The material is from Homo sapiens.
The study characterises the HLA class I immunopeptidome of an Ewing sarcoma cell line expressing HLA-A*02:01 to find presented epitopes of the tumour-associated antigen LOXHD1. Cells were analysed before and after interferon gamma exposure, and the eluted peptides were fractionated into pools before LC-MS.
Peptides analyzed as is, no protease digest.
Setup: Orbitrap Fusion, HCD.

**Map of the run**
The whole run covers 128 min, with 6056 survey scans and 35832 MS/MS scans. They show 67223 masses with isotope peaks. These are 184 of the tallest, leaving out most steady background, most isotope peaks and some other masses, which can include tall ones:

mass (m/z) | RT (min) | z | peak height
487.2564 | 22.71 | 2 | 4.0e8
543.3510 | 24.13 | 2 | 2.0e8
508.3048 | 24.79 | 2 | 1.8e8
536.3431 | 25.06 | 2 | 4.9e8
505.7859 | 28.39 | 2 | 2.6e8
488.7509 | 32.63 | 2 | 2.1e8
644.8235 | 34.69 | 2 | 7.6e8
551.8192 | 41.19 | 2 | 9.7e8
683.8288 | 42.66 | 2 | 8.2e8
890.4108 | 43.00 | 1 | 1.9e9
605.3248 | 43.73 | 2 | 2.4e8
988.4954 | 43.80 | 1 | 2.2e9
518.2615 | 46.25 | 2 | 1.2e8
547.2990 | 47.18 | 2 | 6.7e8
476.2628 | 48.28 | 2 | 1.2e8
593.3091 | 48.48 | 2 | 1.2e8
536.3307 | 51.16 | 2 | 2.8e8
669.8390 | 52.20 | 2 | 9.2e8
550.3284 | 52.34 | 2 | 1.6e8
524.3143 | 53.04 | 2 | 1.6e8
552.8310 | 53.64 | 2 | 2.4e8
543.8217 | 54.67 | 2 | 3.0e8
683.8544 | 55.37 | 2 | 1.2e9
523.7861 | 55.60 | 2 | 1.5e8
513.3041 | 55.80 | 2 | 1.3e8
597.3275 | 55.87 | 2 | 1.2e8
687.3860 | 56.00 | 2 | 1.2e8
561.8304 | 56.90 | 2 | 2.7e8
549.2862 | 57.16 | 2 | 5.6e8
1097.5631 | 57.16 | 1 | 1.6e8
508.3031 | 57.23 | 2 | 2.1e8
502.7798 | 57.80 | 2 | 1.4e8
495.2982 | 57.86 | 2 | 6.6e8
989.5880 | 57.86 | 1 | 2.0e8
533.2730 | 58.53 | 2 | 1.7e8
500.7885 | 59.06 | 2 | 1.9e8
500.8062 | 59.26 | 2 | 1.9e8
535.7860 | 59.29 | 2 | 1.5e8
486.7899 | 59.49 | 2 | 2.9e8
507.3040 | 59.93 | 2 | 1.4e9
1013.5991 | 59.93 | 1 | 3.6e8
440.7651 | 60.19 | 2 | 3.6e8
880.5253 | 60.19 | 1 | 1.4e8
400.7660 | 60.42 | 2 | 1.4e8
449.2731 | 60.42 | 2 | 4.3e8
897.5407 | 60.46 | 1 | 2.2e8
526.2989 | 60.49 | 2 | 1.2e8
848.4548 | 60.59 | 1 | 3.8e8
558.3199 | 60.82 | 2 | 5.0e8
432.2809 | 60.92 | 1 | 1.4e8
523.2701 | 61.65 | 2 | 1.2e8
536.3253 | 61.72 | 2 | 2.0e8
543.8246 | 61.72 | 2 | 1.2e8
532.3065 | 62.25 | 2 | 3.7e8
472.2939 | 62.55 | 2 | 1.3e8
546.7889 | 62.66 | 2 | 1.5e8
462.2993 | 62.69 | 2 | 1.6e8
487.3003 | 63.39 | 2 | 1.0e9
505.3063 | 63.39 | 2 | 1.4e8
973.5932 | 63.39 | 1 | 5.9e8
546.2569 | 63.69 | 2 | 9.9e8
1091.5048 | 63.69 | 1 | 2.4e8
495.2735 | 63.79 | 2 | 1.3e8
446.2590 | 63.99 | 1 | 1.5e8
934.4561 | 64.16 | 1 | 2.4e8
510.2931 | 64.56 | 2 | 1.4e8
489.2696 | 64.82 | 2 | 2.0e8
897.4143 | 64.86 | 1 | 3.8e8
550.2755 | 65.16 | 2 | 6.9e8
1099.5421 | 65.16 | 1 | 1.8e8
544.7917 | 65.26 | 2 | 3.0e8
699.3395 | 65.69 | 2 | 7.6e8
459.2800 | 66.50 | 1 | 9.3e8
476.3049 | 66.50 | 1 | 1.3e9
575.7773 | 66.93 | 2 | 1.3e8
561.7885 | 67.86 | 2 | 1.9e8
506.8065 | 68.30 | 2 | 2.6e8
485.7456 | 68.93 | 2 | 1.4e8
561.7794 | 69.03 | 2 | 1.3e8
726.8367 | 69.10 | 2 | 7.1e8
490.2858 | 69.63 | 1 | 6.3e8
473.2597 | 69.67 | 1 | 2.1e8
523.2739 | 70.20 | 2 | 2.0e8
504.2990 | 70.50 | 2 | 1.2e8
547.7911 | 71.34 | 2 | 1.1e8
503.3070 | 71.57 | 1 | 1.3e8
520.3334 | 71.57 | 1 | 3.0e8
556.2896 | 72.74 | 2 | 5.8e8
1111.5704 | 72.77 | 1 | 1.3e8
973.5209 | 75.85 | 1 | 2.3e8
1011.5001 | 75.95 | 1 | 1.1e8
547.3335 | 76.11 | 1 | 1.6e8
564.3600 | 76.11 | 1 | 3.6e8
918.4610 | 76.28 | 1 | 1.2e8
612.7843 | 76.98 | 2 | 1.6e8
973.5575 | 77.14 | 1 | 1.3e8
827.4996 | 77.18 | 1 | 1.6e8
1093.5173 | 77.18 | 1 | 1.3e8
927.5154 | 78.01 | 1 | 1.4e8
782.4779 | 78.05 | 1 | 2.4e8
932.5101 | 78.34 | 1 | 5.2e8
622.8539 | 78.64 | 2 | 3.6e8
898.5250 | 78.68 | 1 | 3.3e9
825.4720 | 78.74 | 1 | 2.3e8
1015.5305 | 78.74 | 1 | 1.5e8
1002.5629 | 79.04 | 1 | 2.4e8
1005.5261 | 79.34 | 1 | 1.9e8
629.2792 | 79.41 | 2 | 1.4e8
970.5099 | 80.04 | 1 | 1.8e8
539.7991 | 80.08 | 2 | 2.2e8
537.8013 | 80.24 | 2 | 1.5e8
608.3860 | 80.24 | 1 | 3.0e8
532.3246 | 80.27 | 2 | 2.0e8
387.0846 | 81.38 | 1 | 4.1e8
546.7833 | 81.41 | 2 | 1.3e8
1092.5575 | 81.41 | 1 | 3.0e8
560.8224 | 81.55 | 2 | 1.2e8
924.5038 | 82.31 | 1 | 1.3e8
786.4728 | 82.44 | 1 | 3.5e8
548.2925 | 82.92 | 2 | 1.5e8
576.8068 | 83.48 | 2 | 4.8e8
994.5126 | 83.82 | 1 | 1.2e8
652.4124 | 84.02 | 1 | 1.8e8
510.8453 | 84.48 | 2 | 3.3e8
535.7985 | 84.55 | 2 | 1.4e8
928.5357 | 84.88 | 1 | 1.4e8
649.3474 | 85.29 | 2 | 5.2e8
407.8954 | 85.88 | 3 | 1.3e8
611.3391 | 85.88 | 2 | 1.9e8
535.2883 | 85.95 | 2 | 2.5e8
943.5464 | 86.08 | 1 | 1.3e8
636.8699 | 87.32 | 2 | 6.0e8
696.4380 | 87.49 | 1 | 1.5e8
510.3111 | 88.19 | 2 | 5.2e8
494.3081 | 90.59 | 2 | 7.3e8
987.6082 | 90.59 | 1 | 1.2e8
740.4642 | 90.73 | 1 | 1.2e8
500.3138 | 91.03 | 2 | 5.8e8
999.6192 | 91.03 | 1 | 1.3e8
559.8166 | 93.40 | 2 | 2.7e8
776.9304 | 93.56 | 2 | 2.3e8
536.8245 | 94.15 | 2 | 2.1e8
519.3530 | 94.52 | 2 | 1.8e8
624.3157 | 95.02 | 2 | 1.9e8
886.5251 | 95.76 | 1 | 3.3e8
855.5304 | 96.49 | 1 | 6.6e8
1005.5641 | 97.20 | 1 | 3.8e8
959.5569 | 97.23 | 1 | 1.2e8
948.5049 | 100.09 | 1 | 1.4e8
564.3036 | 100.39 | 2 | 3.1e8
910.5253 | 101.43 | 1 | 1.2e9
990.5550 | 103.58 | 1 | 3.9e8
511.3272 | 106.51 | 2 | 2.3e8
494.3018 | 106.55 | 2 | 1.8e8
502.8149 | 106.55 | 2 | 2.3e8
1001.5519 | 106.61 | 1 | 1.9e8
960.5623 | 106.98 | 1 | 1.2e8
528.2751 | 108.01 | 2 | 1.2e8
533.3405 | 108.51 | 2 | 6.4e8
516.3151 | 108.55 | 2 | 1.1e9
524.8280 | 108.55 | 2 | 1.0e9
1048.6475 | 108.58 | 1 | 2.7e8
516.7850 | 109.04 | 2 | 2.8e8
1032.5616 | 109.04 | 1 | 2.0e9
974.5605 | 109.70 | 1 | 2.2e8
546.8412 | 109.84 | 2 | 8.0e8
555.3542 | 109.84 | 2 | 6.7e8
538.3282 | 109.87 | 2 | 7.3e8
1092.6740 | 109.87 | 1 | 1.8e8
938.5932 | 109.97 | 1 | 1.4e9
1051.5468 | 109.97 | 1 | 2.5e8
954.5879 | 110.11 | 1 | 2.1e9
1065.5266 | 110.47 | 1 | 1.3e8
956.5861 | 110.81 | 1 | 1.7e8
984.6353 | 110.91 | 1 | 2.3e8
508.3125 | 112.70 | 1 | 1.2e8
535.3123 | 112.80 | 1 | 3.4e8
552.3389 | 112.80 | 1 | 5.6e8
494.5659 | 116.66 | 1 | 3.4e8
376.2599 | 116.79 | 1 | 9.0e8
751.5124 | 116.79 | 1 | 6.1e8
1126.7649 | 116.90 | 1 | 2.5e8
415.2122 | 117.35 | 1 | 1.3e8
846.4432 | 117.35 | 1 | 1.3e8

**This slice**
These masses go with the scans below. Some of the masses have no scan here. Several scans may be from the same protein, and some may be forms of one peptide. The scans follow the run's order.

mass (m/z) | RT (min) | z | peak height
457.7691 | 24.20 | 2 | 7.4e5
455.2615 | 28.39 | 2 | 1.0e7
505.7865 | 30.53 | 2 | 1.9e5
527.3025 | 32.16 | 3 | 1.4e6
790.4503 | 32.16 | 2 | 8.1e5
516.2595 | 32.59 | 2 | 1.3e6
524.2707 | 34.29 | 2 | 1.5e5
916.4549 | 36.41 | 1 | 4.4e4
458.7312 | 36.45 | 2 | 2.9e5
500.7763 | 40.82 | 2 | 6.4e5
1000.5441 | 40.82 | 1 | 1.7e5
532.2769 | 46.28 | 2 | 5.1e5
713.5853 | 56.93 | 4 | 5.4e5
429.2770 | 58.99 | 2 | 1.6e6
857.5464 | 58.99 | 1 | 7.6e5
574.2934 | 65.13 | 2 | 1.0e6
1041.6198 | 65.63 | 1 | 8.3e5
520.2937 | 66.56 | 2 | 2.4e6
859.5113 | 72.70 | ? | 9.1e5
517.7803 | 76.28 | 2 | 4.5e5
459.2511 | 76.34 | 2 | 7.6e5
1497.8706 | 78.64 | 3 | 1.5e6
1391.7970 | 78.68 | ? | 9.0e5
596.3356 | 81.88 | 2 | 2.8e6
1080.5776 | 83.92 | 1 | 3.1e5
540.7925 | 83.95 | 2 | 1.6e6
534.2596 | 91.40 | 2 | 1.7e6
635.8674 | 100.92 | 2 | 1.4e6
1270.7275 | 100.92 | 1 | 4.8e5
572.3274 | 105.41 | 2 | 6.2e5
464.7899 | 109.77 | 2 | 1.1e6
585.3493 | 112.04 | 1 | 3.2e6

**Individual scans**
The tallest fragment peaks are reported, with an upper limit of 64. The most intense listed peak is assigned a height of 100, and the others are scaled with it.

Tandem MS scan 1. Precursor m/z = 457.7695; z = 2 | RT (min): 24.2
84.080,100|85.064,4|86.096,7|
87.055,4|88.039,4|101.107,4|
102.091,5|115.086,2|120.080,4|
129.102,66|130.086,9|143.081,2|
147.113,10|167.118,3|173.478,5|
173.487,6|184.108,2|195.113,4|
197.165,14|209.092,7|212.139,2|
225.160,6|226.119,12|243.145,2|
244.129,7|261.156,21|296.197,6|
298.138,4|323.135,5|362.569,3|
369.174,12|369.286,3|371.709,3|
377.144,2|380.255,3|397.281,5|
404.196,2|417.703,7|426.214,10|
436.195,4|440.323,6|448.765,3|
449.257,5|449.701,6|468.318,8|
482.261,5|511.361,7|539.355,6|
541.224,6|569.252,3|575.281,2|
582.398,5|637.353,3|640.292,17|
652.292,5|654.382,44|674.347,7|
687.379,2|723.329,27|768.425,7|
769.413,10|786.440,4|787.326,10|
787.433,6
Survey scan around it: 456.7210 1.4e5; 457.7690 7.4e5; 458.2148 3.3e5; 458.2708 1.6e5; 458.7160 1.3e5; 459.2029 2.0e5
Annotated peaks: no ion series assigned
Leading candidate: unassigned

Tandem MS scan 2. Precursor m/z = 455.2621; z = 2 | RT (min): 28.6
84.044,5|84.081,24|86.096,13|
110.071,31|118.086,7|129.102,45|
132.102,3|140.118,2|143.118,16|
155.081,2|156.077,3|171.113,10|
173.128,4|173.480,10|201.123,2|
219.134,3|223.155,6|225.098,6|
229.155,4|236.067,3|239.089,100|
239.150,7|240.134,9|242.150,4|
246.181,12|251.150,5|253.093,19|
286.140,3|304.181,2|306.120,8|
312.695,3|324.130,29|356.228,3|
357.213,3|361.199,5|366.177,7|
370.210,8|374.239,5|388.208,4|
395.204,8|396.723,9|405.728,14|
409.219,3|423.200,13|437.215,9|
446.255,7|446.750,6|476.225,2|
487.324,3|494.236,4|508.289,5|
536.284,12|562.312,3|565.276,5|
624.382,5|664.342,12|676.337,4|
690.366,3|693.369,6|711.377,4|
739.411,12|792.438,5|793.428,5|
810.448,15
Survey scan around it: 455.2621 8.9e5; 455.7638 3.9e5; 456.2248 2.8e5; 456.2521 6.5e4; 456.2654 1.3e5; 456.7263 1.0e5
Annotated peaks: y1 +V = 118.086; y2 +K = 246.181; y3 +Q = 374.239; y4 +I = 487.324; y5 +H = 624.382; y5++ = 312.695; y6 +D = 739.411; y6++ = 370.210; y7 +A = 810.448; y7++ = 405.728; b2 +VA = 171.113; b3 +D = 286.140; b4 +H = 423.200; b5 +I = 536.284; b6 +Q = 664.342; b7 +K = 792.438; b7++ = 396.723; y2-NH3 = 229.155; y3-H2O = 356.228; y3-NH3 = 357.213; y5-NH3++ = 304.181; y6-H2O++ = 361.199; y7-NH3 = 793.428; b7-NH3++ = 388.208; a2 = 143.118; a4 = 395.204; a5 = 508.289; p-H2O++ = 446.255; p-NH3++ = 446.750; int HI-CO = 223.155; int DH-CO = 225.098; int IQ = 242.150; int HI = 251.150; int DH = 253.093; int ADH = 324.130; int DHI = 366.177; int ADHI = 437.215; int DHIQ = 494.236; immonium Q-NH3 = 84.044; immonium K-NH3 = 84.081; immonium L/I = 86.096; immonium H = 110.071
Leading candidate: VADHIQKV 99%
Protein: Coatomer subunit gamma-1 (COPG1, Q9Y678)

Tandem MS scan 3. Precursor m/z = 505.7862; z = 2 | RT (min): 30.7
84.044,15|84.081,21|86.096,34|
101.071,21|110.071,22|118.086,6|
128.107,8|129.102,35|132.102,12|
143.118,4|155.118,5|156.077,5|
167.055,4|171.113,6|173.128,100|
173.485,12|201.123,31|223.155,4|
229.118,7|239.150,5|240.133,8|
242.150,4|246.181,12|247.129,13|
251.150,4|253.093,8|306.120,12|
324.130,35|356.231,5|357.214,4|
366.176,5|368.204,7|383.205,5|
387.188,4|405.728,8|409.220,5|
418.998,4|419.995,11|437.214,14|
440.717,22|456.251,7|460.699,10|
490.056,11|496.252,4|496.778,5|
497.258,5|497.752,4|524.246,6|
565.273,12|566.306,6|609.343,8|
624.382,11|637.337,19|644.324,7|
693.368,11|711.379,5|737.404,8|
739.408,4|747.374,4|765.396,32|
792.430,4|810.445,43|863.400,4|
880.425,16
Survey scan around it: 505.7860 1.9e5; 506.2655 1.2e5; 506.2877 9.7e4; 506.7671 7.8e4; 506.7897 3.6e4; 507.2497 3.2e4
Compared with scan 2, this peptide measures about 101.05 Da heavier. Recurring here: that scan's y1, y2, y5, y6, y7 and y7++. Shifted by that mass: that scan's b3 to 387.188 (b4 here), b4 to 524.246 (b5 here), b5 to 637.337 (b6 here), b6 to 765.396 (b7 here).
Annotated peaks: y1 +V = 118.086; y2 +K = 246.181; y5 +HIQ = 624.382; y6 +D = 739.408; y7 +A = 810.445; y7++ = 405.728; b2 +TV = 201.123; b4 +AD = 387.188; b5 +H = 524.246; b6 +I = 637.337; b7 +Q = 765.396; y3-H2O = 356.231; y3-NH3 = 357.214; y7-H2O = 792.430; b7-H2O = 747.374; a2 = 173.128; a5 = 496.252; p-H2O++ = 496.778; int VA-CO = 143.118; int VA = 171.113; int HI-CO = 223.155; int IQ = 242.150; int HI = 251.150; int DH = 253.093; int ADH = 324.130; int DHI = 366.176; int ADHI = 437.214; immonium Q-NH3 = 84.044; immonium K-NH3 = 84.081; immonium L/I = 86.096; immonium Q = 101.071; immonium H = 110.071
Leading candidate: TVADHIQKV 99%
Protein: Coatomer subunit gamma-1 (COPG1, Q9Y678)
Apparently also in the isolation window: NPRPTAQDL (2+), giving y1 = 132.102; y2 = 247.129; b3 = 368.204; b5 = 566.306; y6 = 644.324; b8 = 880.425

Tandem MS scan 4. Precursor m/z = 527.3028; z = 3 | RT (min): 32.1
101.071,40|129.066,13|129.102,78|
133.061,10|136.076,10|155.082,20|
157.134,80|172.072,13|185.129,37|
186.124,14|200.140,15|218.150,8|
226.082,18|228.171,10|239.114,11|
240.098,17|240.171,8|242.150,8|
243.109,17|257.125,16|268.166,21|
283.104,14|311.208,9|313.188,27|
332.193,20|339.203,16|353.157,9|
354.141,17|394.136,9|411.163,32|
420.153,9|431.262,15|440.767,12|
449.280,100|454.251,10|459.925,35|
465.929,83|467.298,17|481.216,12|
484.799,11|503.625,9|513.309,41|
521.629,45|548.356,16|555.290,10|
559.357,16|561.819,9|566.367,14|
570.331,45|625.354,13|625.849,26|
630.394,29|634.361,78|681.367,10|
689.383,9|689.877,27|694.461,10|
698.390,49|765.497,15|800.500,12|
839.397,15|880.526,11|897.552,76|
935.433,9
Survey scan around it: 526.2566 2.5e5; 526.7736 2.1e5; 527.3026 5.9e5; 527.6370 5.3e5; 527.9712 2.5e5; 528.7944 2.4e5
Annotated peaks: y1 +N = 133.061; y3 +KA = 332.193; y4 +V = 431.262; y5 +K = 559.357; y6 +A = 630.394; y8 +GI = 800.500; y9 +P = 897.552; y9++ = 449.280; y10++ +A = 484.799; y11++ +G = 513.309; y12++ +N = 570.331; y13++ +Q = 634.361; y14++ +Q = 698.390; y14+++ = 465.929; y15+++ +L = 503.625; b2 +AL = 185.129; b3 +Q = 313.188; b5 +QN = 555.290; y9-NH3 = 880.526; y9-NH3++ = 440.767; y12-NH3++ = 561.819; y13-NH3++ = 625.849; y14-NH3++ = 689.877; a2 = 157.134; p-NH3+++ = 521.629; int GA = 129.066; int PG = 155.082; int NG = 172.072; int AK = 200.140; int KV = 228.171; int LQ = 242.150; int QN = 243.109; int QQ = 257.125; int PGI = 268.166; int APGI = 339.203; int PGIAK = 467.298; int PGIAKV = 566.367; immonium Q = 101.071
Leading candidate: ALQQNGAPGIAKVKAN 99%
Protein: Very long chain fatty acid elongase 1 (ELOVL1, Q9BW60)

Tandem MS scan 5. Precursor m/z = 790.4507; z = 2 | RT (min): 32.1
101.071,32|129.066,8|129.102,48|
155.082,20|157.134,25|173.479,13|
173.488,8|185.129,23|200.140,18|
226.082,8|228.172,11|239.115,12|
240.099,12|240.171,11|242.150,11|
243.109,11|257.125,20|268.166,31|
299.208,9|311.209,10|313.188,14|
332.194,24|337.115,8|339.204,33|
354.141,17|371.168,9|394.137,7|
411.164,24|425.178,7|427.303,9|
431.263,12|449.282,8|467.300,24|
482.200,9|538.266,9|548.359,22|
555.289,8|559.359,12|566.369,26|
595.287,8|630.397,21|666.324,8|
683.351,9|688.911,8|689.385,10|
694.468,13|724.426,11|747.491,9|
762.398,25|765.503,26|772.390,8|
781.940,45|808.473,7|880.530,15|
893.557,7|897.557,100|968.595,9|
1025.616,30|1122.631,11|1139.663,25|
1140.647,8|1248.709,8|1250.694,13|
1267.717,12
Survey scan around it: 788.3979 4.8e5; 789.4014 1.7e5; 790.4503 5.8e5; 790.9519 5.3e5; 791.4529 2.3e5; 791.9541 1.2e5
The same neutral mass as scan 4, at another charge and at about the same time. Recurring here: scan 4's b3, b5, y3, y4, y5, y6, y9 and y9++.
Annotated peaks: y3 +KAN = 332.194; y4 +V = 431.263; y5 +K = 559.359; y6 +A = 630.397; y9 +PGI = 897.557; y9++ = 449.282; y10 +A = 968.595; y11 +G = 1025.616; y12 +N = 1139.663; y13 +Q = 1267.717; b2 +AL = 185.129; b3 +Q = 313.188; b5 +QN = 555.289; b7 +GA = 683.351; b13 = 1248.709; b14++ +K = 688.911; b15++ +A = 724.426; y9-NH3 = 880.530; y12-NH3 = 1122.631; y13-NH3 = 1250.694; b5-NH3 = 538.266; b6-NH3 = 595.287; b7-NH3 = 666.324; b8-H2O = 762.398; a2 = 157.134; p-NH3++ = 781.940; int GA = 129.066; int PG = 155.082; int AK = 200.140; int KV = 228.172; int LQ = 242.150; int QN = 243.109; int QQ = 257.125; int PGI = 268.166; int AKV = 299.208; int APGI = 339.204; int QQN = 371.168; int AKVK = 427.303; int PGIAK = 467.300; int PGIAKV = 566.369; immonium Q = 101.071
Leading candidate: ALQQNGAPGIAKVKAN 99%
Protein: Very long chain fatty acid elongase 1 (ELOVL1, Q9BW60)

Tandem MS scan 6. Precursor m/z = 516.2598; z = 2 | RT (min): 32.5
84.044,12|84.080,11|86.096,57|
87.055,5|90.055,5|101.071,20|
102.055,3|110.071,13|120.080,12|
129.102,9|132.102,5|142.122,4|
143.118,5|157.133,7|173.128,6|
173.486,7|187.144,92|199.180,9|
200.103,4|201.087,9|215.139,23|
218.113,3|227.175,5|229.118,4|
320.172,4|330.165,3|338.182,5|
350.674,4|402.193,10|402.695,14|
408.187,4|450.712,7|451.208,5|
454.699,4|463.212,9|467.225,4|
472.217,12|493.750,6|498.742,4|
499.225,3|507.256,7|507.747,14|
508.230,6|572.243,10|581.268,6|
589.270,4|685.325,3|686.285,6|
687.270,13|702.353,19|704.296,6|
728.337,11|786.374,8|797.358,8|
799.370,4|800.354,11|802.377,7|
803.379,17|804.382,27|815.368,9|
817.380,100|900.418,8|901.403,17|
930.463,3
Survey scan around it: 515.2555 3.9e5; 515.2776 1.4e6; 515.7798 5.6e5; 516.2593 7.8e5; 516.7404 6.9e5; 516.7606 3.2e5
Annotated peaks: y1 +L = 132.102; y6 = 702.353; y7 +D = 817.380; y8 +L = 930.463; b2 +TL = 215.139; b3 +D = 330.165; b7 = 786.374; b8 +N = 900.418; b8++ = 450.712; y2-NH3 = 229.118; y6-NH3 = 685.325; y7-H2O = 799.370; y7-NH3 = 800.354; a2 = 187.144; p-H2O++ = 507.256; p-NH3++ = 507.747; immonium E-H2O = 84.044; immonium L/I = 86.096; immonium N = 87.055; immonium E = 102.055
Leading candidate: TLDGRNENL 99%
Protein: Partner and localizer of BRCA2 (PALB2, Q86YC2)
Apparently also in the isolation window: SIHENFSQA (2+), giving y1 = 90.055; y2 = 218.113; b3 = 338.182; b4 = 467.225; b5 = 581.268; b6 = 728.337; b7 = 815.368

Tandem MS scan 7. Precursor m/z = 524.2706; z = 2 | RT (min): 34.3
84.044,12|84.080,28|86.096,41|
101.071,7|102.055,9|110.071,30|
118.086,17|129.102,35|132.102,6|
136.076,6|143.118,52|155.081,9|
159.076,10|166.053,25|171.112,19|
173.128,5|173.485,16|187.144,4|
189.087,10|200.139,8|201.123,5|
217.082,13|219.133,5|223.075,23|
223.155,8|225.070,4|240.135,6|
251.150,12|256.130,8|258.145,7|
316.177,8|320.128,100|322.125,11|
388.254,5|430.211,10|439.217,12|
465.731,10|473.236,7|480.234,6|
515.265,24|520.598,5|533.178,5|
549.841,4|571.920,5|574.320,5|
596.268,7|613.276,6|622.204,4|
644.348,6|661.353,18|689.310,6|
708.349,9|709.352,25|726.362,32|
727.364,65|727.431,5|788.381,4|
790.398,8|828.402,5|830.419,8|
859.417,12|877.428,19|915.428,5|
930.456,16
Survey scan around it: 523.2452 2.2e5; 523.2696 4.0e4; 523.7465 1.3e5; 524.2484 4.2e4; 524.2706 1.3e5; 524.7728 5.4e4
Annotated peaks: y1 +V = 118.086; y4 +KAA = 388.254; y6 +DA = 574.320; y7 +S = 661.353; y8 +E = 790.398; y9 +S = 877.428; y9++ = 439.217; b2 +GL = 171.112; b3 +S = 258.145; b8 = 788.381; b9 +A = 859.417; b9++ = 430.211; b10 +A = 930.456; b10++ = 465.731; b3-H2O = 240.135; a2 = 143.118; p-H2O++ = 515.265; immonium E-H2O = 84.044; immonium K-NH3 = 84.080; immonium L/I = 86.096; immonium E = 102.055
Leading candidate: GLSESDAKAAV 99%
Protein: Ribonuclease P protein subunit p30 (RPP30, P78346)

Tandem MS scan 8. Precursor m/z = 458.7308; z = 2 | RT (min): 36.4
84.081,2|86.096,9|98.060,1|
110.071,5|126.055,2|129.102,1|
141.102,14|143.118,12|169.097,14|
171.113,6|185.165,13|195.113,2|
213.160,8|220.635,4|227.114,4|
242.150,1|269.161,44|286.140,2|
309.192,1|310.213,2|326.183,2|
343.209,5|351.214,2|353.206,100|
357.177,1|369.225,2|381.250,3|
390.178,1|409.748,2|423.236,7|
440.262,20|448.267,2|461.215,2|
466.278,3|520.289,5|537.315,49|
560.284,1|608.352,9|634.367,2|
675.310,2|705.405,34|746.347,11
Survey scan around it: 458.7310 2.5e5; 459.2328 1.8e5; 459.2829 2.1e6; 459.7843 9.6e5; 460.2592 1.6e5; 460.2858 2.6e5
Annotated peaks: y2 +HA = 227.114; y3 +Y = 390.178; y4 +A = 461.215; y5 +V = 560.284; y6 +D = 675.310; y7 +A = 746.347; b2 +AV = 171.113; b3 +A = 242.150; b4 +D = 357.177; a2 = 143.118; immonium H = 110.071
Leading candidate: AVADVAYHA 90%
Protein: Unconventional myosin-IXa (MYO9A, B2RTY4)

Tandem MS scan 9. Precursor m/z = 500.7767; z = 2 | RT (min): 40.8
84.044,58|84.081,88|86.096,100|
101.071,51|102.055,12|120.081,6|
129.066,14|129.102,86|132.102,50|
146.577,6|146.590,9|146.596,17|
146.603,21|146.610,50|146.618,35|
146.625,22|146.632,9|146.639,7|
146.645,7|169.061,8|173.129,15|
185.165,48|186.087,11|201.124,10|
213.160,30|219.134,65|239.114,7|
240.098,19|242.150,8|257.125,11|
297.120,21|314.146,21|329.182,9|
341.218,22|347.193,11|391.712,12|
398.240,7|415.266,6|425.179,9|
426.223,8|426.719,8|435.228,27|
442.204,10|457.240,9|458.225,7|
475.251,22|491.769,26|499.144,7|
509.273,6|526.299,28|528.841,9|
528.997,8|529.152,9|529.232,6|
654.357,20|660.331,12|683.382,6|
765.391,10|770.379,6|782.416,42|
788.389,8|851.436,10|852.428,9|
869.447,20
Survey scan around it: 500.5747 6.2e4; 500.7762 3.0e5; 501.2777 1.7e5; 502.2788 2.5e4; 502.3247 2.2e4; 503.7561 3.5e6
Annotated peaks: y1 +L = 132.102; y2 +S = 219.134; y3 +Q = 347.193; y4 +Q = 475.251; y6 +GQ = 660.331; y7 +Q = 788.389; b2 +VL = 213.160; b3 +Q = 341.218; b4 +G = 398.240; b5 +Q = 526.299; b6 +Q = 654.357; b7 +Q = 782.416; b8 +S = 869.447; y2-H2O = 201.124; y3-H2O = 329.182; y4-H2O = 457.240; y4-NH3 = 458.225; y7-H2O = 770.379; b5-NH3 = 509.273; b7-NH3 = 765.391; b8-H2O = 851.436; b8-NH3 = 852.428; a2 = 185.165; p-H2O++ = 491.769; int QG = 186.087; int LQ = 242.150; int QQ = 257.125; int QGQ = 314.146; int QGQQ = 442.204; immonium Q-NH3 = 84.044; immonium L/I = 86.096; immonium Q = 101.071
Leading candidate: VLQGQQQSL 99%
Protein: Myb-binding protein 1A (MYBBP1A, Q9BQG0)

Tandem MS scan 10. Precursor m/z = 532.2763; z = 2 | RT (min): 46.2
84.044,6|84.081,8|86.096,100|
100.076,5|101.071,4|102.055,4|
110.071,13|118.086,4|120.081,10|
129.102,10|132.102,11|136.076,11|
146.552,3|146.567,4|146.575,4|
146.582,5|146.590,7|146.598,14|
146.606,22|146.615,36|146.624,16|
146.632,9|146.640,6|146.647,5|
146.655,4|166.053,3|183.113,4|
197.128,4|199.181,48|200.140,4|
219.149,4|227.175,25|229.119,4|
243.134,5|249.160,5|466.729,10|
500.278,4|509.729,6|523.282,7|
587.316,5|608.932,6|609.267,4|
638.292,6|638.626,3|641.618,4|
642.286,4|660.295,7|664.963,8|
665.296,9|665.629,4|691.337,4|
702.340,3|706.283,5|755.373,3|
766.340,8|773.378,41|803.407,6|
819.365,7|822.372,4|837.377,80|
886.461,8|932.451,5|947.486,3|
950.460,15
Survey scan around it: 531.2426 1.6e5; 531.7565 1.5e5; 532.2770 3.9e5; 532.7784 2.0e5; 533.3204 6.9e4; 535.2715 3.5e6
Annotated peaks: y1 +L = 132.102; y6 = 766.340; y7 +A = 837.377; y8 +L = 950.460; b2 +LL = 227.175; b7 = 803.407; b8 +E = 932.451; b8++ = 466.729; y2-H2O = 243.134; y5-CH4SO = 587.316; y6-CH4SO = 702.340; y7-CH4SO = 773.378; y7-H2O = 819.365; y8-CH4SO = 886.461; a2 = 199.181; p-CH4SO++ = 500.278; immonium E-H2O = 84.044; immonium L/I = 86.096; immonium E = 102.055
Leading candidate: LLADRSM[Oxidation]EL 99%
Protein: Magnesium transporter MRS2 homolog, mitochondrial (MRS2, Q9HD23)

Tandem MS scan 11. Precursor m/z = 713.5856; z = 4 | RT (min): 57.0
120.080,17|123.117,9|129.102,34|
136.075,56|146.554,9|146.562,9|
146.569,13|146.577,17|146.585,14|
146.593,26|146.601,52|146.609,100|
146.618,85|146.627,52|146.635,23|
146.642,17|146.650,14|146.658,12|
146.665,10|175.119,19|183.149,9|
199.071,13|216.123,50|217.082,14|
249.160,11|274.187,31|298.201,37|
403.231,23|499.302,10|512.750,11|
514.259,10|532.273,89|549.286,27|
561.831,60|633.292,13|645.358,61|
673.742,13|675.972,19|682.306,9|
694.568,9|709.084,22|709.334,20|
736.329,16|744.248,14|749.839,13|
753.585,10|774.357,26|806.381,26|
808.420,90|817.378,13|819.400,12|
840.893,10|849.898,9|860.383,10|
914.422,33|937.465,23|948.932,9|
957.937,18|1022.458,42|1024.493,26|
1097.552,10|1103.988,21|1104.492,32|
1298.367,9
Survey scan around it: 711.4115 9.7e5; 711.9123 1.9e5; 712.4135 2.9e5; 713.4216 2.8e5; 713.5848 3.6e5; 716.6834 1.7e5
Annotated peaks: y1 +R = 175.119; y2 +V = 274.187; y3 +E = 403.231; y4 +E = 532.273; y5 +I = 645.358; y6 +Y = 808.420; y7 +E = 937.465; y8 +S = 1024.493; y8++ = 512.750; b13++ = 749.839; b14++ +L = 806.381; b15++ +S = 849.898; b16++ +E = 914.422; b17++ +S = 957.937; b18++ +E = 1022.458; b19++ +Y = 1103.988; b19+++ = 736.329; y4-H2O = 514.259; b11-NH3++ = 633.292; b15-H2O++ = 840.893; b17-H2O++ = 948.932; p-H2O++++ = 709.084; p-NH3++++ = 709.334; int SE-H2O = 199.071; int SE = 217.082; immonium Y = 136.075; b19++ isotope = 1104.492
Leading candidate: KM[Oxidation]YSEDKPLSSESLSESEYIEEVR 90%
Protein: Protein FAM133B (FAM133B, Q5BKY9)

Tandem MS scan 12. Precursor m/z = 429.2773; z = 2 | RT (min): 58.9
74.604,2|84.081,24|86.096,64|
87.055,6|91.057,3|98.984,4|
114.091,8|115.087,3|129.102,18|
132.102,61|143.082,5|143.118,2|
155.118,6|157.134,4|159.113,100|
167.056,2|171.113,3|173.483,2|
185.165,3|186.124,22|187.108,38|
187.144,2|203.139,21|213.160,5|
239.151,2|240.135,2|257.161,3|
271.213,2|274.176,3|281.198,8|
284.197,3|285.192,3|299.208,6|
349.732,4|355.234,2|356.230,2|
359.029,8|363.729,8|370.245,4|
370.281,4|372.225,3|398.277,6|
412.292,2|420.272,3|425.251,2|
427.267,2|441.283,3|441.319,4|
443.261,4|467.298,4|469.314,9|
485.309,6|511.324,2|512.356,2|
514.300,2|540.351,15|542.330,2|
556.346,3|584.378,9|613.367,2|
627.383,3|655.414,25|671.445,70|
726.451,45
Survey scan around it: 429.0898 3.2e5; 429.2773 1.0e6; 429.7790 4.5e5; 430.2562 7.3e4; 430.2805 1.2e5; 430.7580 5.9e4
Annotated peaks: y1 +L = 132.102; y2 +A = 203.139; y3 +A = 274.176; y7 = 671.445; b2 +SV = 187.108; b4 +GK = 372.225; b5 +I = 485.309; b6 +V = 584.378; b7 +A = 655.414; b8 +A = 726.451; b8++ = 363.729; y1-H2O = 114.091; y4-H2O = 355.234; b5-H2O = 467.298; a2 = 159.113; p-H2O++ = 420.272; int AA-CO = 115.087; int AA = 143.082; int VA-CO = 143.118; int VA = 171.113; int IV-CO = 185.165; int GK = 186.124; int IV = 213.160; int IVA = 284.197; int VGK = 285.192; int GKI = 299.208; int VGKI = 398.277; int KIVA = 412.292; immonium K-NH3 = 84.081; immonium L/I = 86.096
Leading candidate: SVGKIVAAL 98%
Protein: WD repeat-containing protein 46 (WDR46, O15213)

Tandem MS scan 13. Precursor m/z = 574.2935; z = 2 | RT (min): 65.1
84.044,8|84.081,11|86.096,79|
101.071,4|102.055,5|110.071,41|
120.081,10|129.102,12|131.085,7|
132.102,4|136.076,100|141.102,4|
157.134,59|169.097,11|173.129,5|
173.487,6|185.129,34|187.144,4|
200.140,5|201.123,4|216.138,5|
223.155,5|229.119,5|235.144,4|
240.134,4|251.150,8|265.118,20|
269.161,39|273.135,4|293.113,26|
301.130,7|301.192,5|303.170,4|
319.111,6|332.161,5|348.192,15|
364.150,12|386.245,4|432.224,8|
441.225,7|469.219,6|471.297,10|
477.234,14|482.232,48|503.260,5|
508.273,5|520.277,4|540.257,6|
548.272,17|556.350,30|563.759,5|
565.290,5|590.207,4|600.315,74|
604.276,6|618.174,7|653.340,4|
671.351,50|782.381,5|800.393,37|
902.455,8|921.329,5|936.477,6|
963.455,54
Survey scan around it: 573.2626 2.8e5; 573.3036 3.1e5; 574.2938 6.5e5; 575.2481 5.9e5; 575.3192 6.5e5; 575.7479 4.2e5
Annotated peaks: y1 +L = 132.102; y2 +H = 269.161; y3 +Y = 432.224; y4 +A = 503.260; y5 +P = 600.315; y6 +A = 671.351; y7 +E = 800.393; y8 +Y = 963.455; y8++ = 482.232; b2 +AL = 185.129; b3 +Y = 348.192; b4 +E = 477.234; b5 +A = 548.272; y2-H2O = 251.150; y7-H2O = 782.381; a2 = 157.134; a5 = 520.277; p-H2O++ = 565.290; int AP-CO = 141.102; int AP = 169.097; int APA = 240.134; int YE-CO = 265.118; int YH-CO = 273.135; int YE = 293.113; int YH = 301.130; int PAY = 332.161; int YEA = 364.150; int PAYH = 469.219; immonium E-H2O = 84.044; immonium L/I = 86.096; immonium E = 102.055; immonium H = 110.071; immonium Y = 136.076
Leading candidate: ALYEAPAYHL 99%
Protein: Serine palmitoyltransferase 1 (SPTLC1, O15269)

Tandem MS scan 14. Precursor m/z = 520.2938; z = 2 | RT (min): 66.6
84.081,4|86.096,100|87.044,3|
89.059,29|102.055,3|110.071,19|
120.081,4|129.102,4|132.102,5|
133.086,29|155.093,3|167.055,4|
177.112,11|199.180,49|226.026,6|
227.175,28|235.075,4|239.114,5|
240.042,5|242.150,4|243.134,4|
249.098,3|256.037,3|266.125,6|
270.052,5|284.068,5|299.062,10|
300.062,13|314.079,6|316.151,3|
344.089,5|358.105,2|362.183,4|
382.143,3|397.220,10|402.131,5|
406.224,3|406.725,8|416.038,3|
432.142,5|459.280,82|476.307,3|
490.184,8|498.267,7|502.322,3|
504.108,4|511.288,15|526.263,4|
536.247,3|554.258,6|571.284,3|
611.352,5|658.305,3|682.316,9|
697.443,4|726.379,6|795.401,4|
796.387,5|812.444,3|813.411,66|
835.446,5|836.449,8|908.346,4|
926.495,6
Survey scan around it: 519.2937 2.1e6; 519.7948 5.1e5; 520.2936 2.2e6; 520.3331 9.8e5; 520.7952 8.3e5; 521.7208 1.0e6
Annotated peaks: y1 +I = 132.102; y3 +HQ = 397.220; y4 +T = 498.267; y5 +L = 611.352; y6 +D = 726.379; y7 +S = 813.411; y8 +L = 926.495; b2 +LL = 227.175; y2-H2O = 242.150; y2-NH3 = 243.134; y7-H2O = 795.401; y7-NH3 = 796.387; a2 = 199.180; p-H2O++ = 511.288; int TH = 239.114; int HQ = 266.125; int LSD = 316.151; immonium L/I = 86.096; immonium H = 110.071
Leading candidate: LLSDLTHQI 99%
Protein: Peroxiredoxin-4 (PRDX4, Q13162)

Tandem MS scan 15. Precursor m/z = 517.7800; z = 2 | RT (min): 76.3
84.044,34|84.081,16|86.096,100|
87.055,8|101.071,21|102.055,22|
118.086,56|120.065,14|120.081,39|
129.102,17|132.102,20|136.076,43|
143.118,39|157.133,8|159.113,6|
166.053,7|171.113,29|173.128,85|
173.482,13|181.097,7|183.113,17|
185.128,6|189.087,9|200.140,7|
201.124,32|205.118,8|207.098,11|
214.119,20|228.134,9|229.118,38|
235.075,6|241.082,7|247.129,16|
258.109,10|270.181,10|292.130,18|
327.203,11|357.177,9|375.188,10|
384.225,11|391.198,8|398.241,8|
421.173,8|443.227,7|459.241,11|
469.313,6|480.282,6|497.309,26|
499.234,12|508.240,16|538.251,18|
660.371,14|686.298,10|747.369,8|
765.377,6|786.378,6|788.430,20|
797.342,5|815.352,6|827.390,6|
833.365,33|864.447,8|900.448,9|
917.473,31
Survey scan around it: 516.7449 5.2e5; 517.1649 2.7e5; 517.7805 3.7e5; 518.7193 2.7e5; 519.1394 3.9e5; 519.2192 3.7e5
Annotated peaks: y1 +V = 118.086; y2 +E = 247.129; y3 +Q = 375.188; y4 +Y = 538.251; y6 +NL = 765.377; y7 +V = 864.447; b2 +AV = 171.113; b3 +V = 270.181; b4 +N = 384.225; b5 +L = 497.309; b6 +Y = 660.371; b7 +Q = 788.430; b8 +E = 917.473; y2-H2O = 229.118; y3-H2O = 357.177; y6-H2O = 747.369; b5-NH3 = 480.282; b8-NH3 = 900.448; a2 = 143.118; a5 = 469.313; int NL-CO = 200.140; int VN = 214.119; int NL = 228.134; int QE = 258.109; int YQ = 292.130; int VNL = 327.203; int NLY = 391.198; int YQE = 421.173; immonium E-H2O = 84.044; immonium L/I = 86.096; immonium N = 87.055; immonium Q = 101.071; immonium E = 102.055; immonium Y = 136.076
Leading candidate: AVVNLYQEV 99%
Protein: Very long chain fatty acid elongase 1 (ELOVL1, Q9BW60)

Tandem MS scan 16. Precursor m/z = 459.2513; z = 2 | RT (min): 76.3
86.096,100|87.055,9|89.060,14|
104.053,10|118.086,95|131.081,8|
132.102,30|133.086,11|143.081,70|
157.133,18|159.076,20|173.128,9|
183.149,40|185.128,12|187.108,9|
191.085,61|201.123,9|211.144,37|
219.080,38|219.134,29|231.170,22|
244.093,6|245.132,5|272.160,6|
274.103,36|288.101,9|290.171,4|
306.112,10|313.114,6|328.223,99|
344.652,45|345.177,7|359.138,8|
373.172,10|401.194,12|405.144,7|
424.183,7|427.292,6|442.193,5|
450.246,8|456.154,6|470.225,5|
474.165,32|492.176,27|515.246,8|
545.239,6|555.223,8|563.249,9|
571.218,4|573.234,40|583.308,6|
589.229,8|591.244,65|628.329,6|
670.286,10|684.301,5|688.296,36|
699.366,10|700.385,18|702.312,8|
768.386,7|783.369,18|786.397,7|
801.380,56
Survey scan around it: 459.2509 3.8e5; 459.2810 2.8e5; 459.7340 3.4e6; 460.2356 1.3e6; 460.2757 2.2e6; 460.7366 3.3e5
Annotated peaks: y1 +L = 132.102; y2 +S = 219.134; y3 +A = 290.171; b2 +AL = 185.128; b5 +DQS = 515.246; b6 +L = 628.329; b7 +A = 699.366; b8 +S = 786.397; y2-H2O = 201.123; b8-H2O = 768.386; a2 = 157.133; a3 = 272.160; p-H2O++ = 450.246; immonium L/I = 86.096
Leading candidate: ALDQSLASL 95%
Protein: Myb-binding protein 1A (MYBBP1A, Q9BQG0)
Apparently also in the isolation window: SMSADVPLV (2+), giving y1 = 118.086; b2 = 219.080; y2 = 231.170; b3 = 306.112; y3 = 328.223; y4 = 427.292; b5 = 492.176; b6 = 591.244; b7 = 688.296; y7 = 700.385; b8 = 801.380

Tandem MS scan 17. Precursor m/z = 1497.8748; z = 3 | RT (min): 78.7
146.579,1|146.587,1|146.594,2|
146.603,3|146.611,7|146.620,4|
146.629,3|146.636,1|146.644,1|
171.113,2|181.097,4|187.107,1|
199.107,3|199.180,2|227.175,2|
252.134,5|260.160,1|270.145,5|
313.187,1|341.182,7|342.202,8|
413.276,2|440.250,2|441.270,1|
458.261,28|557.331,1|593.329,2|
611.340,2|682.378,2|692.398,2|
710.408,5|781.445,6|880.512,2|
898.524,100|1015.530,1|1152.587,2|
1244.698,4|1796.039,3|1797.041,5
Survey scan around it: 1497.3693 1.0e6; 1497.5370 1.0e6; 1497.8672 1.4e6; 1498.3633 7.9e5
Annotated peaks: no ion series assigned
Leading candidate: unidentified

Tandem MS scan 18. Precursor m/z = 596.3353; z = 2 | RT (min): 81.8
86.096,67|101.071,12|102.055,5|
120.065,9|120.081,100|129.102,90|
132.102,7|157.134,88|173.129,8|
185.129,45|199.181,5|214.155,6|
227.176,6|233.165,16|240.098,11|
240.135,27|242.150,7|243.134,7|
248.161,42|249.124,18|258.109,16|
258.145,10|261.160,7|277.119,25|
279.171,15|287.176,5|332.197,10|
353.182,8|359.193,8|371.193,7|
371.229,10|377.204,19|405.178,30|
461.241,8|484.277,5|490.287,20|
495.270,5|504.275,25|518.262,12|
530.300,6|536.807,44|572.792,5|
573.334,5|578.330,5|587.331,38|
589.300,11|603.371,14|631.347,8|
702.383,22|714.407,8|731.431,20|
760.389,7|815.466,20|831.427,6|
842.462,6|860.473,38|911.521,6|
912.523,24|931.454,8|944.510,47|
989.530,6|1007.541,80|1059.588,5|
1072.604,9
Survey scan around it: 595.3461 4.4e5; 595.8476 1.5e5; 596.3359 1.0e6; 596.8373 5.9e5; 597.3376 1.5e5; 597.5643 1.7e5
Annotated peaks: y1 +T = 120.065; y2 +K = 248.161; y3 +E = 377.204; y4 +L = 490.287; y5 +I = 603.371; y6 +Q = 731.431; y7 +E = 860.473; y8 +F = 1007.541; y8++ = 504.275; b2 +AL = 185.129; b3 +F = 332.197; b4 +E = 461.241; b5 +Q = 589.300; b6 +I = 702.383; b7 +L = 815.466; b8 +E = 944.510; b9 +K = 1072.604; b9++ = 536.807; y1-H2O = 102.055; y3-H2O = 359.193; y6-NH3 = 714.407; y7-H2O = 842.462; y8-H2O = 989.530; y8-H2O++ = 495.270; a2 = 157.134; p-H2O++ = 587.331; int IL-CO = 199.181; int QI-CO = 214.155; int IL = 227.176; int LF-CO = 233.165; int EQ-H2O = 240.098; int EK-H2O = 240.135; int QI = 242.150; int LE = 243.134; int FE-CO = 249.124; int EQ = 258.109; int EK = 258.145; int LF = 261.160; int FE = 277.119; int EQI-H2O = 353.182; int EQI = 371.193; int LEK = 371.229; int FEQ = 405.178; int EQIL = 484.277; int LFEQ = 518.262; immonium L/I = 86.096; immonium Q = 101.071; immonium F = 120.081
Leading candidate: ALFEQILEKT 99%
Protein: Unconventional myosin-IXa (MYO9A, B2RTY4)

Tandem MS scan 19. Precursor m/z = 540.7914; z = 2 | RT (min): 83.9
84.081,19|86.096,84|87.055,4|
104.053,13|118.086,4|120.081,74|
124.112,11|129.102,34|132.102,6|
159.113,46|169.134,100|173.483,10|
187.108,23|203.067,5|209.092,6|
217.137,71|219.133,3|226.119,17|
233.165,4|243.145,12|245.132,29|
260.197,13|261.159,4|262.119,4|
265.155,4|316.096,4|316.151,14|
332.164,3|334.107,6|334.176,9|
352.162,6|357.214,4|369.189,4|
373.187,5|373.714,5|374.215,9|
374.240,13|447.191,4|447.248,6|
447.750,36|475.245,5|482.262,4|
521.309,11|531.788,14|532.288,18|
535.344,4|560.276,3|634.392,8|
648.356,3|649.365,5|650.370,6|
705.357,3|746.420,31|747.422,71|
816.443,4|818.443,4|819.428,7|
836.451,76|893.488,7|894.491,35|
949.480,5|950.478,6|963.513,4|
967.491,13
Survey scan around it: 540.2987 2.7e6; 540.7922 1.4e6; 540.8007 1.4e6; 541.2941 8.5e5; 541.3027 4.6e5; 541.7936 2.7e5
Annotated peaks: y1 +L = 132.102; y2 +K = 260.197; y3 +N = 374.240; y4 +F = 521.309; y4++ = 261.159; y5 +L = 634.392; y7 +SD = 836.451; y8 +M = 967.491; b2 +LM = 245.132; b3 +S = 332.164; b4 +D = 447.191; b5 +L = 560.276; b8 +FNK = 949.480; b8++ = 475.245; y3-NH3 = 357.214; y7-H2O = 818.443; y7-NH3 = 819.428; a2 = 217.137; p-H2O++ = 531.788; int SD = 203.067; int NK = 243.145; int FN = 262.119; int MSD-H2O = 316.096; int SDL = 316.151; int MSD = 334.107; immonium K-NH3 = 84.081; immonium L/I = 86.096; immonium N = 87.055; immonium M = 104.053; immonium F = 120.081; p-H2O++ isotope = 532.288; b8 isotope = 950.478
Leading candidate: LMSDLFNKL 99%
Protein: WASH complex subunit 1 (WASHC1, A8K0Z3) (or a close relative)
Apparently also in the isolation window: SVFPDRIFV (2+), giving y1 = 118.086; b2 = 187.108; y2 = 265.155; b3 = 334.176; y5 = 649.365; y6 = 746.420; y7 = 893.488

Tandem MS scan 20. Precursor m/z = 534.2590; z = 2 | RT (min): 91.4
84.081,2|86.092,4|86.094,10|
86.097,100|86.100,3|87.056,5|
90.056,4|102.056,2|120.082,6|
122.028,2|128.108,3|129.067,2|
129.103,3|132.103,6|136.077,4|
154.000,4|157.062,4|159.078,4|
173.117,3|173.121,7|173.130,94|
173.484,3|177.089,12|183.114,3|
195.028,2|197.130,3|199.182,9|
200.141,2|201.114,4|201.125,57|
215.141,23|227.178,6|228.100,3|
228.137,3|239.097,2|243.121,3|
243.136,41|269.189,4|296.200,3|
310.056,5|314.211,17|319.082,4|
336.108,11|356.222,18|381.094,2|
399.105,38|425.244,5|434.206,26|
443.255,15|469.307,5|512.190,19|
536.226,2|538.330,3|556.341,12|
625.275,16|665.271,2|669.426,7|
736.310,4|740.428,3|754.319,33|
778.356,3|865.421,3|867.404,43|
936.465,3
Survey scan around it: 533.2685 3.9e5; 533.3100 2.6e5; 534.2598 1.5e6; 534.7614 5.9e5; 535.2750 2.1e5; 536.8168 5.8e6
Annotated peaks: y1 +A = 90.056; y2 +S = 177.089; y6 = 625.275; y7 +E = 754.319; y8 +L = 867.404; b2 +TV = 201.125; b3 +L = 314.211; b4 +E = 443.255; y2-H2O = 159.078; y5-H2O = 536.226; y7-H2O = 736.310; b2-H2O = 183.114; b3-H2O = 296.200; b4-H2O = 425.244; a2 = 173.130; int LE-CO = 215.141; int LE = 243.136; immonium L/I = 86.097; immonium E = 102.056
Leading candidate: TVLEAMM[Oxidation]VSA 50%; or TVLEAM[Oxidation]MVSA 40%
Protein: ATP-binding cassette sub-family G member 4 (ABCG4, Q9H172)

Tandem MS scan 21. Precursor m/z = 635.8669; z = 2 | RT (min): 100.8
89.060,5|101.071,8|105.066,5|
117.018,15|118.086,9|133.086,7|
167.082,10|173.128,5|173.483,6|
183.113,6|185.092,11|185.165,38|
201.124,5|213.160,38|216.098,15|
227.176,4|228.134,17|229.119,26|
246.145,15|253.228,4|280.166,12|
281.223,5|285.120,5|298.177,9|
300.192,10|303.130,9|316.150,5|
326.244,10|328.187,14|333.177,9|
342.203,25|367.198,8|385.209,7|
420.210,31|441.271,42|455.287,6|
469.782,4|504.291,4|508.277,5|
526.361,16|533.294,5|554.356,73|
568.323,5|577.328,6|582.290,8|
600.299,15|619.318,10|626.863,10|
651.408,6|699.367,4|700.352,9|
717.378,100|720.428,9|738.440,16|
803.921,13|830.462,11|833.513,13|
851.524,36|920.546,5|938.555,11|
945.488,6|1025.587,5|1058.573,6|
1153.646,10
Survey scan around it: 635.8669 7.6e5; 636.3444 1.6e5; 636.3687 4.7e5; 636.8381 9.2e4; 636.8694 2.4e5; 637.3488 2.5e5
Annotated peaks: y1 +V = 118.086; y2 +Q = 246.145; y3 +S = 333.177; y4 +S = 420.210; y5 +I = 533.294; y7 +PS = 717.378; y8 +L = 830.462; y9 +D = 945.488; y10 +L = 1058.573; b2 +VL = 213.160; b3 +L = 326.244; b4 +D = 441.271; b5 +L = 554.356; b6 +P = 651.408; b7 +S = 738.440; b8 +I = 851.524; b9 +S = 938.555; b10 +S = 1025.587; b11 +Q = 1153.646; y2-H2O = 228.134; y2-NH3 = 229.119; y3-NH3 = 316.150; y7-H2O = 699.367; y7-NH3 = 700.352; b7-H2O = 720.428; b8-H2O = 833.513; b9-H2O = 920.546; a2 = 185.165; a5 = 526.361; p-H2O++ = 626.863; int PS-H2O = 167.082; int SI-CO = 173.128; int SI-H2O = 183.113; int PS = 185.092; int SI = 201.124; int SQ = 216.098; int LL = 227.176; int LPS-H2O = 280.166; int SSQ-H2O = 285.120; int LPS = 298.177; int SSQ = 303.130; int LLD = 342.203; int PSIS = 385.209; int LLDL = 455.287; int PSISSQ = 600.299; immonium Q = 101.071
Leading candidate: VLLDLPSISSQV 99%
Protein: Vacuolar protein sorting-associated protein 53 homolog (VPS53, Q5VIR6)

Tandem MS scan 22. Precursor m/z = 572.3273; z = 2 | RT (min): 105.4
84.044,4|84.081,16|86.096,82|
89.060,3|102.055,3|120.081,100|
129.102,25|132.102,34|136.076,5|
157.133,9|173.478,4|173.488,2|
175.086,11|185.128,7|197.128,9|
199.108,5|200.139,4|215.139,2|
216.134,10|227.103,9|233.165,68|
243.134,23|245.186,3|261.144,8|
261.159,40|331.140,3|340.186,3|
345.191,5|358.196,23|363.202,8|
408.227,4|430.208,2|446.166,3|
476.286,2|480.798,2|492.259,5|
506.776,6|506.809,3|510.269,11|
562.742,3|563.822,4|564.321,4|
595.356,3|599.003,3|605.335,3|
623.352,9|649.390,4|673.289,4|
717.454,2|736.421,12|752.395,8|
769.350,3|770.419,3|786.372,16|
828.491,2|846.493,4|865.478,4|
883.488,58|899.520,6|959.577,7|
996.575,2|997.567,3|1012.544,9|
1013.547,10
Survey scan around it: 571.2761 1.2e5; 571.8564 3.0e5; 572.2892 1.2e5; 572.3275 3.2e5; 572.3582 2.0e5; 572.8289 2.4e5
Annotated peaks: y1 +L = 132.102; y2 +E = 261.144; y5 +KFI = 649.390; y6 +S = 736.421; y7 +F = 883.488; y8 +L = 996.575; b2 +FL = 261.159; b3 +F = 408.227; b5 +SK = 623.352; b6 +F = 770.419; b8 +IE = 1012.544; b8++ = 506.776; y2-H2O = 243.134; y7-H2O = 865.478; b5-H2O = 605.335; a2 = 233.165; a5 = 595.356; int SK = 216.134; int FSK-H2O = 345.191; int FSK = 363.202; int LFSK = 476.286; int FSKF = 510.269; immonium E-H2O = 84.044; immonium K-NH3 = 84.081; immonium L/I = 86.096; immonium E = 102.055; immonium F = 120.081; b8 isotope = 1013.547
Leading candidate: FLFSKFIEL 99%
Protein: Very long chain fatty acid elongase 1 (ELOVL1, Q9BW60)

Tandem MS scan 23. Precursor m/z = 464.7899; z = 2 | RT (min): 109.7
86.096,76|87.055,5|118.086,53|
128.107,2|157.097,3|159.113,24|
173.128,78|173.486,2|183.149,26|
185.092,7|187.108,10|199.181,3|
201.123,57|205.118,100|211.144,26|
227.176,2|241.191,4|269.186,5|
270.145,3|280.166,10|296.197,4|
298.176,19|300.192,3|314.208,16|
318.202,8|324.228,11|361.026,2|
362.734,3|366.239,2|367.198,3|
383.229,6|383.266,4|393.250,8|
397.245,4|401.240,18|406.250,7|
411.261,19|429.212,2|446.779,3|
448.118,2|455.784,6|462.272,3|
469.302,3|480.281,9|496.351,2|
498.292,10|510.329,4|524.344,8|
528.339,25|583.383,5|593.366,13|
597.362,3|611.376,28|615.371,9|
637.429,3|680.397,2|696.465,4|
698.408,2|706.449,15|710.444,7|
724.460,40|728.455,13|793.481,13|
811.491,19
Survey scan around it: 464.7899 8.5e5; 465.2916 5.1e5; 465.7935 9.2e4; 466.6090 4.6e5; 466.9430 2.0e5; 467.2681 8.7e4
Annotated peaks: y1 +V = 118.086; y2 +S = 205.118; y3 +L = 318.202; y5 +PL = 528.339; y6 +S = 615.371; y7 +L = 728.455; b2 +SL = 201.123; b3 +L = 314.208; b4 +S = 401.240; b5 +P = 498.292; b6 +L = 611.376; b7 +L = 724.460; b8 +S = 811.491; y2-H2O = 187.108; y3-H2O = 300.192; y5-H2O = 510.329; y6-H2O = 597.362; y7-H2O = 710.444; b3-H2O = 296.197; b4-H2O = 383.229; b5-H2O = 480.281; b6-H2O = 593.366; b7-H2O = 706.449; b8-H2O = 793.481; a2 = 173.128; a6 = 583.383; a7 = 696.465; p-H2O++ = 455.784; int SP-CO = 157.097; int PL-CO = 183.149; int SP = 185.092; int LL-CO = 199.181; int PL = 211.144; int LL = 227.176; int LSP-H2O = 280.166; int LSP = 298.176; int PLL = 324.228; int LLSP = 411.261; immonium L/I = 86.096
Leading candidate: SLLSPLLSV 99%
Protein: Succinate dehydrogenase assembly factor 2, mitochondrial (SDHAF2, Q9NX18)

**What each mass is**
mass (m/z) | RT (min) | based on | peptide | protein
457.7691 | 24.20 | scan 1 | no label | -
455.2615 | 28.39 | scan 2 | VADHIQKV | COPG1
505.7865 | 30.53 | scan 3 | TVADHIQKV | COPG1
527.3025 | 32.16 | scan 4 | ALQQNGAPGIAKVKAN | ELOVL1
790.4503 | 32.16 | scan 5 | ALQQNGAPGIAKVKAN | ELOVL1
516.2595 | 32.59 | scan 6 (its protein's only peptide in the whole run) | TLDGRNENL | PALB2 (rests on one peptide)
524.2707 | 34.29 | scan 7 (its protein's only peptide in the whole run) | GLSESDAKAAV | RPP30 (rests on one peptide)
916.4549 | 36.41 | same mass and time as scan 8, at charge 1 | AVADVAYHA | MYO9A
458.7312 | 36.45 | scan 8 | AVADVAYHA | MYO9A
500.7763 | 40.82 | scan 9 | VLQGQQQSL | MYBBP1A
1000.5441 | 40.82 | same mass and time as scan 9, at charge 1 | VLQGQQQSL | MYBBP1A
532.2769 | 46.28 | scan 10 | LLADRSM[Oxidation]EL | MRS2
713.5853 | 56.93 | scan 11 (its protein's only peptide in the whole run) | KM[Oxidation]YSEDKPLSSESLSESEYIEEVR | FAM133B (rests on one peptide)
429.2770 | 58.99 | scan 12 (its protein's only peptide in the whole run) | SVGKIVAAL | WDR46 (rests on one peptide)
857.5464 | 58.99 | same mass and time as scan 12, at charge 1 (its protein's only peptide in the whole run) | SVGKIVAAL | WDR46 (rests on one peptide)
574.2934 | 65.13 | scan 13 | ALYEAPAYHL | SPTLC1
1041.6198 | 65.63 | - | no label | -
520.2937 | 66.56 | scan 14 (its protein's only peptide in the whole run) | LLSDLTHQI | PRDX4 (rests on one peptide)
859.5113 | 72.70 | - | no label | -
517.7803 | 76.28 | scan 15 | AVVNLYQEV | ELOVL1
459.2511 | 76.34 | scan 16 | ALDQSLASL | MYBBP1A
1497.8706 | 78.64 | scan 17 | no label | -
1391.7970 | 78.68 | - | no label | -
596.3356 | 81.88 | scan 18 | ALFEQILEKT | MYO9A
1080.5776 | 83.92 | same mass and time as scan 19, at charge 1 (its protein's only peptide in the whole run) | LMSDLFNKL | WASHC1 (or a close relative) (rests on one peptide)
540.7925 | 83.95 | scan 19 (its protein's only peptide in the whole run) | LMSDLFNKL | WASHC1 (or a close relative) (rests on one peptide)
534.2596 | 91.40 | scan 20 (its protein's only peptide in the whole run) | TVLEAMM[Oxidation]VSA (site uncertain) | ABCG4 (rests on one peptide)
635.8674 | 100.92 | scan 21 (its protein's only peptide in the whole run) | VLLDLPSISSQV | VPS53 (rests on one peptide)
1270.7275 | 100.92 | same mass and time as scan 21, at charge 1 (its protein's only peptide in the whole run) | VLLDLPSISSQV | VPS53 (rests on one peptide)
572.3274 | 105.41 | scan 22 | FLFSKFIEL | ELOVL1
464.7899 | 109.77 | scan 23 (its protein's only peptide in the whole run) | SLLSPLLSV | SDHAF2 (rests on one peptide)
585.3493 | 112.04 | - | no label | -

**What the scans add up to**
- Scans 2 and 3: 2 peptides of Coatomer subunit gamma-1 (COPG1, Q9Y678). These scans cover residues 759-767 of its 874 residues.
- Scans 4, 5, 15 and 22: 3 peptides of Very long chain fatty acid elongase 1 (ELOVL1, Q9BW60). These scans cover residues 3-11, 114-122 and 264-279 of its 279 residues.
- Scans 8 and 18: 2 peptides of Unconventional myosin-IXa (MYO9A, B2RTY4). These scans cover residues 217-225 and 1927-1936 of its 2548 residues.
- Scans 9 and 16: 2 peptides of Myb-binding protein 1A (MYBBP1A, Q9BQG0). These scans cover residues 788-796 and 1111-1119 of its 1328 residues.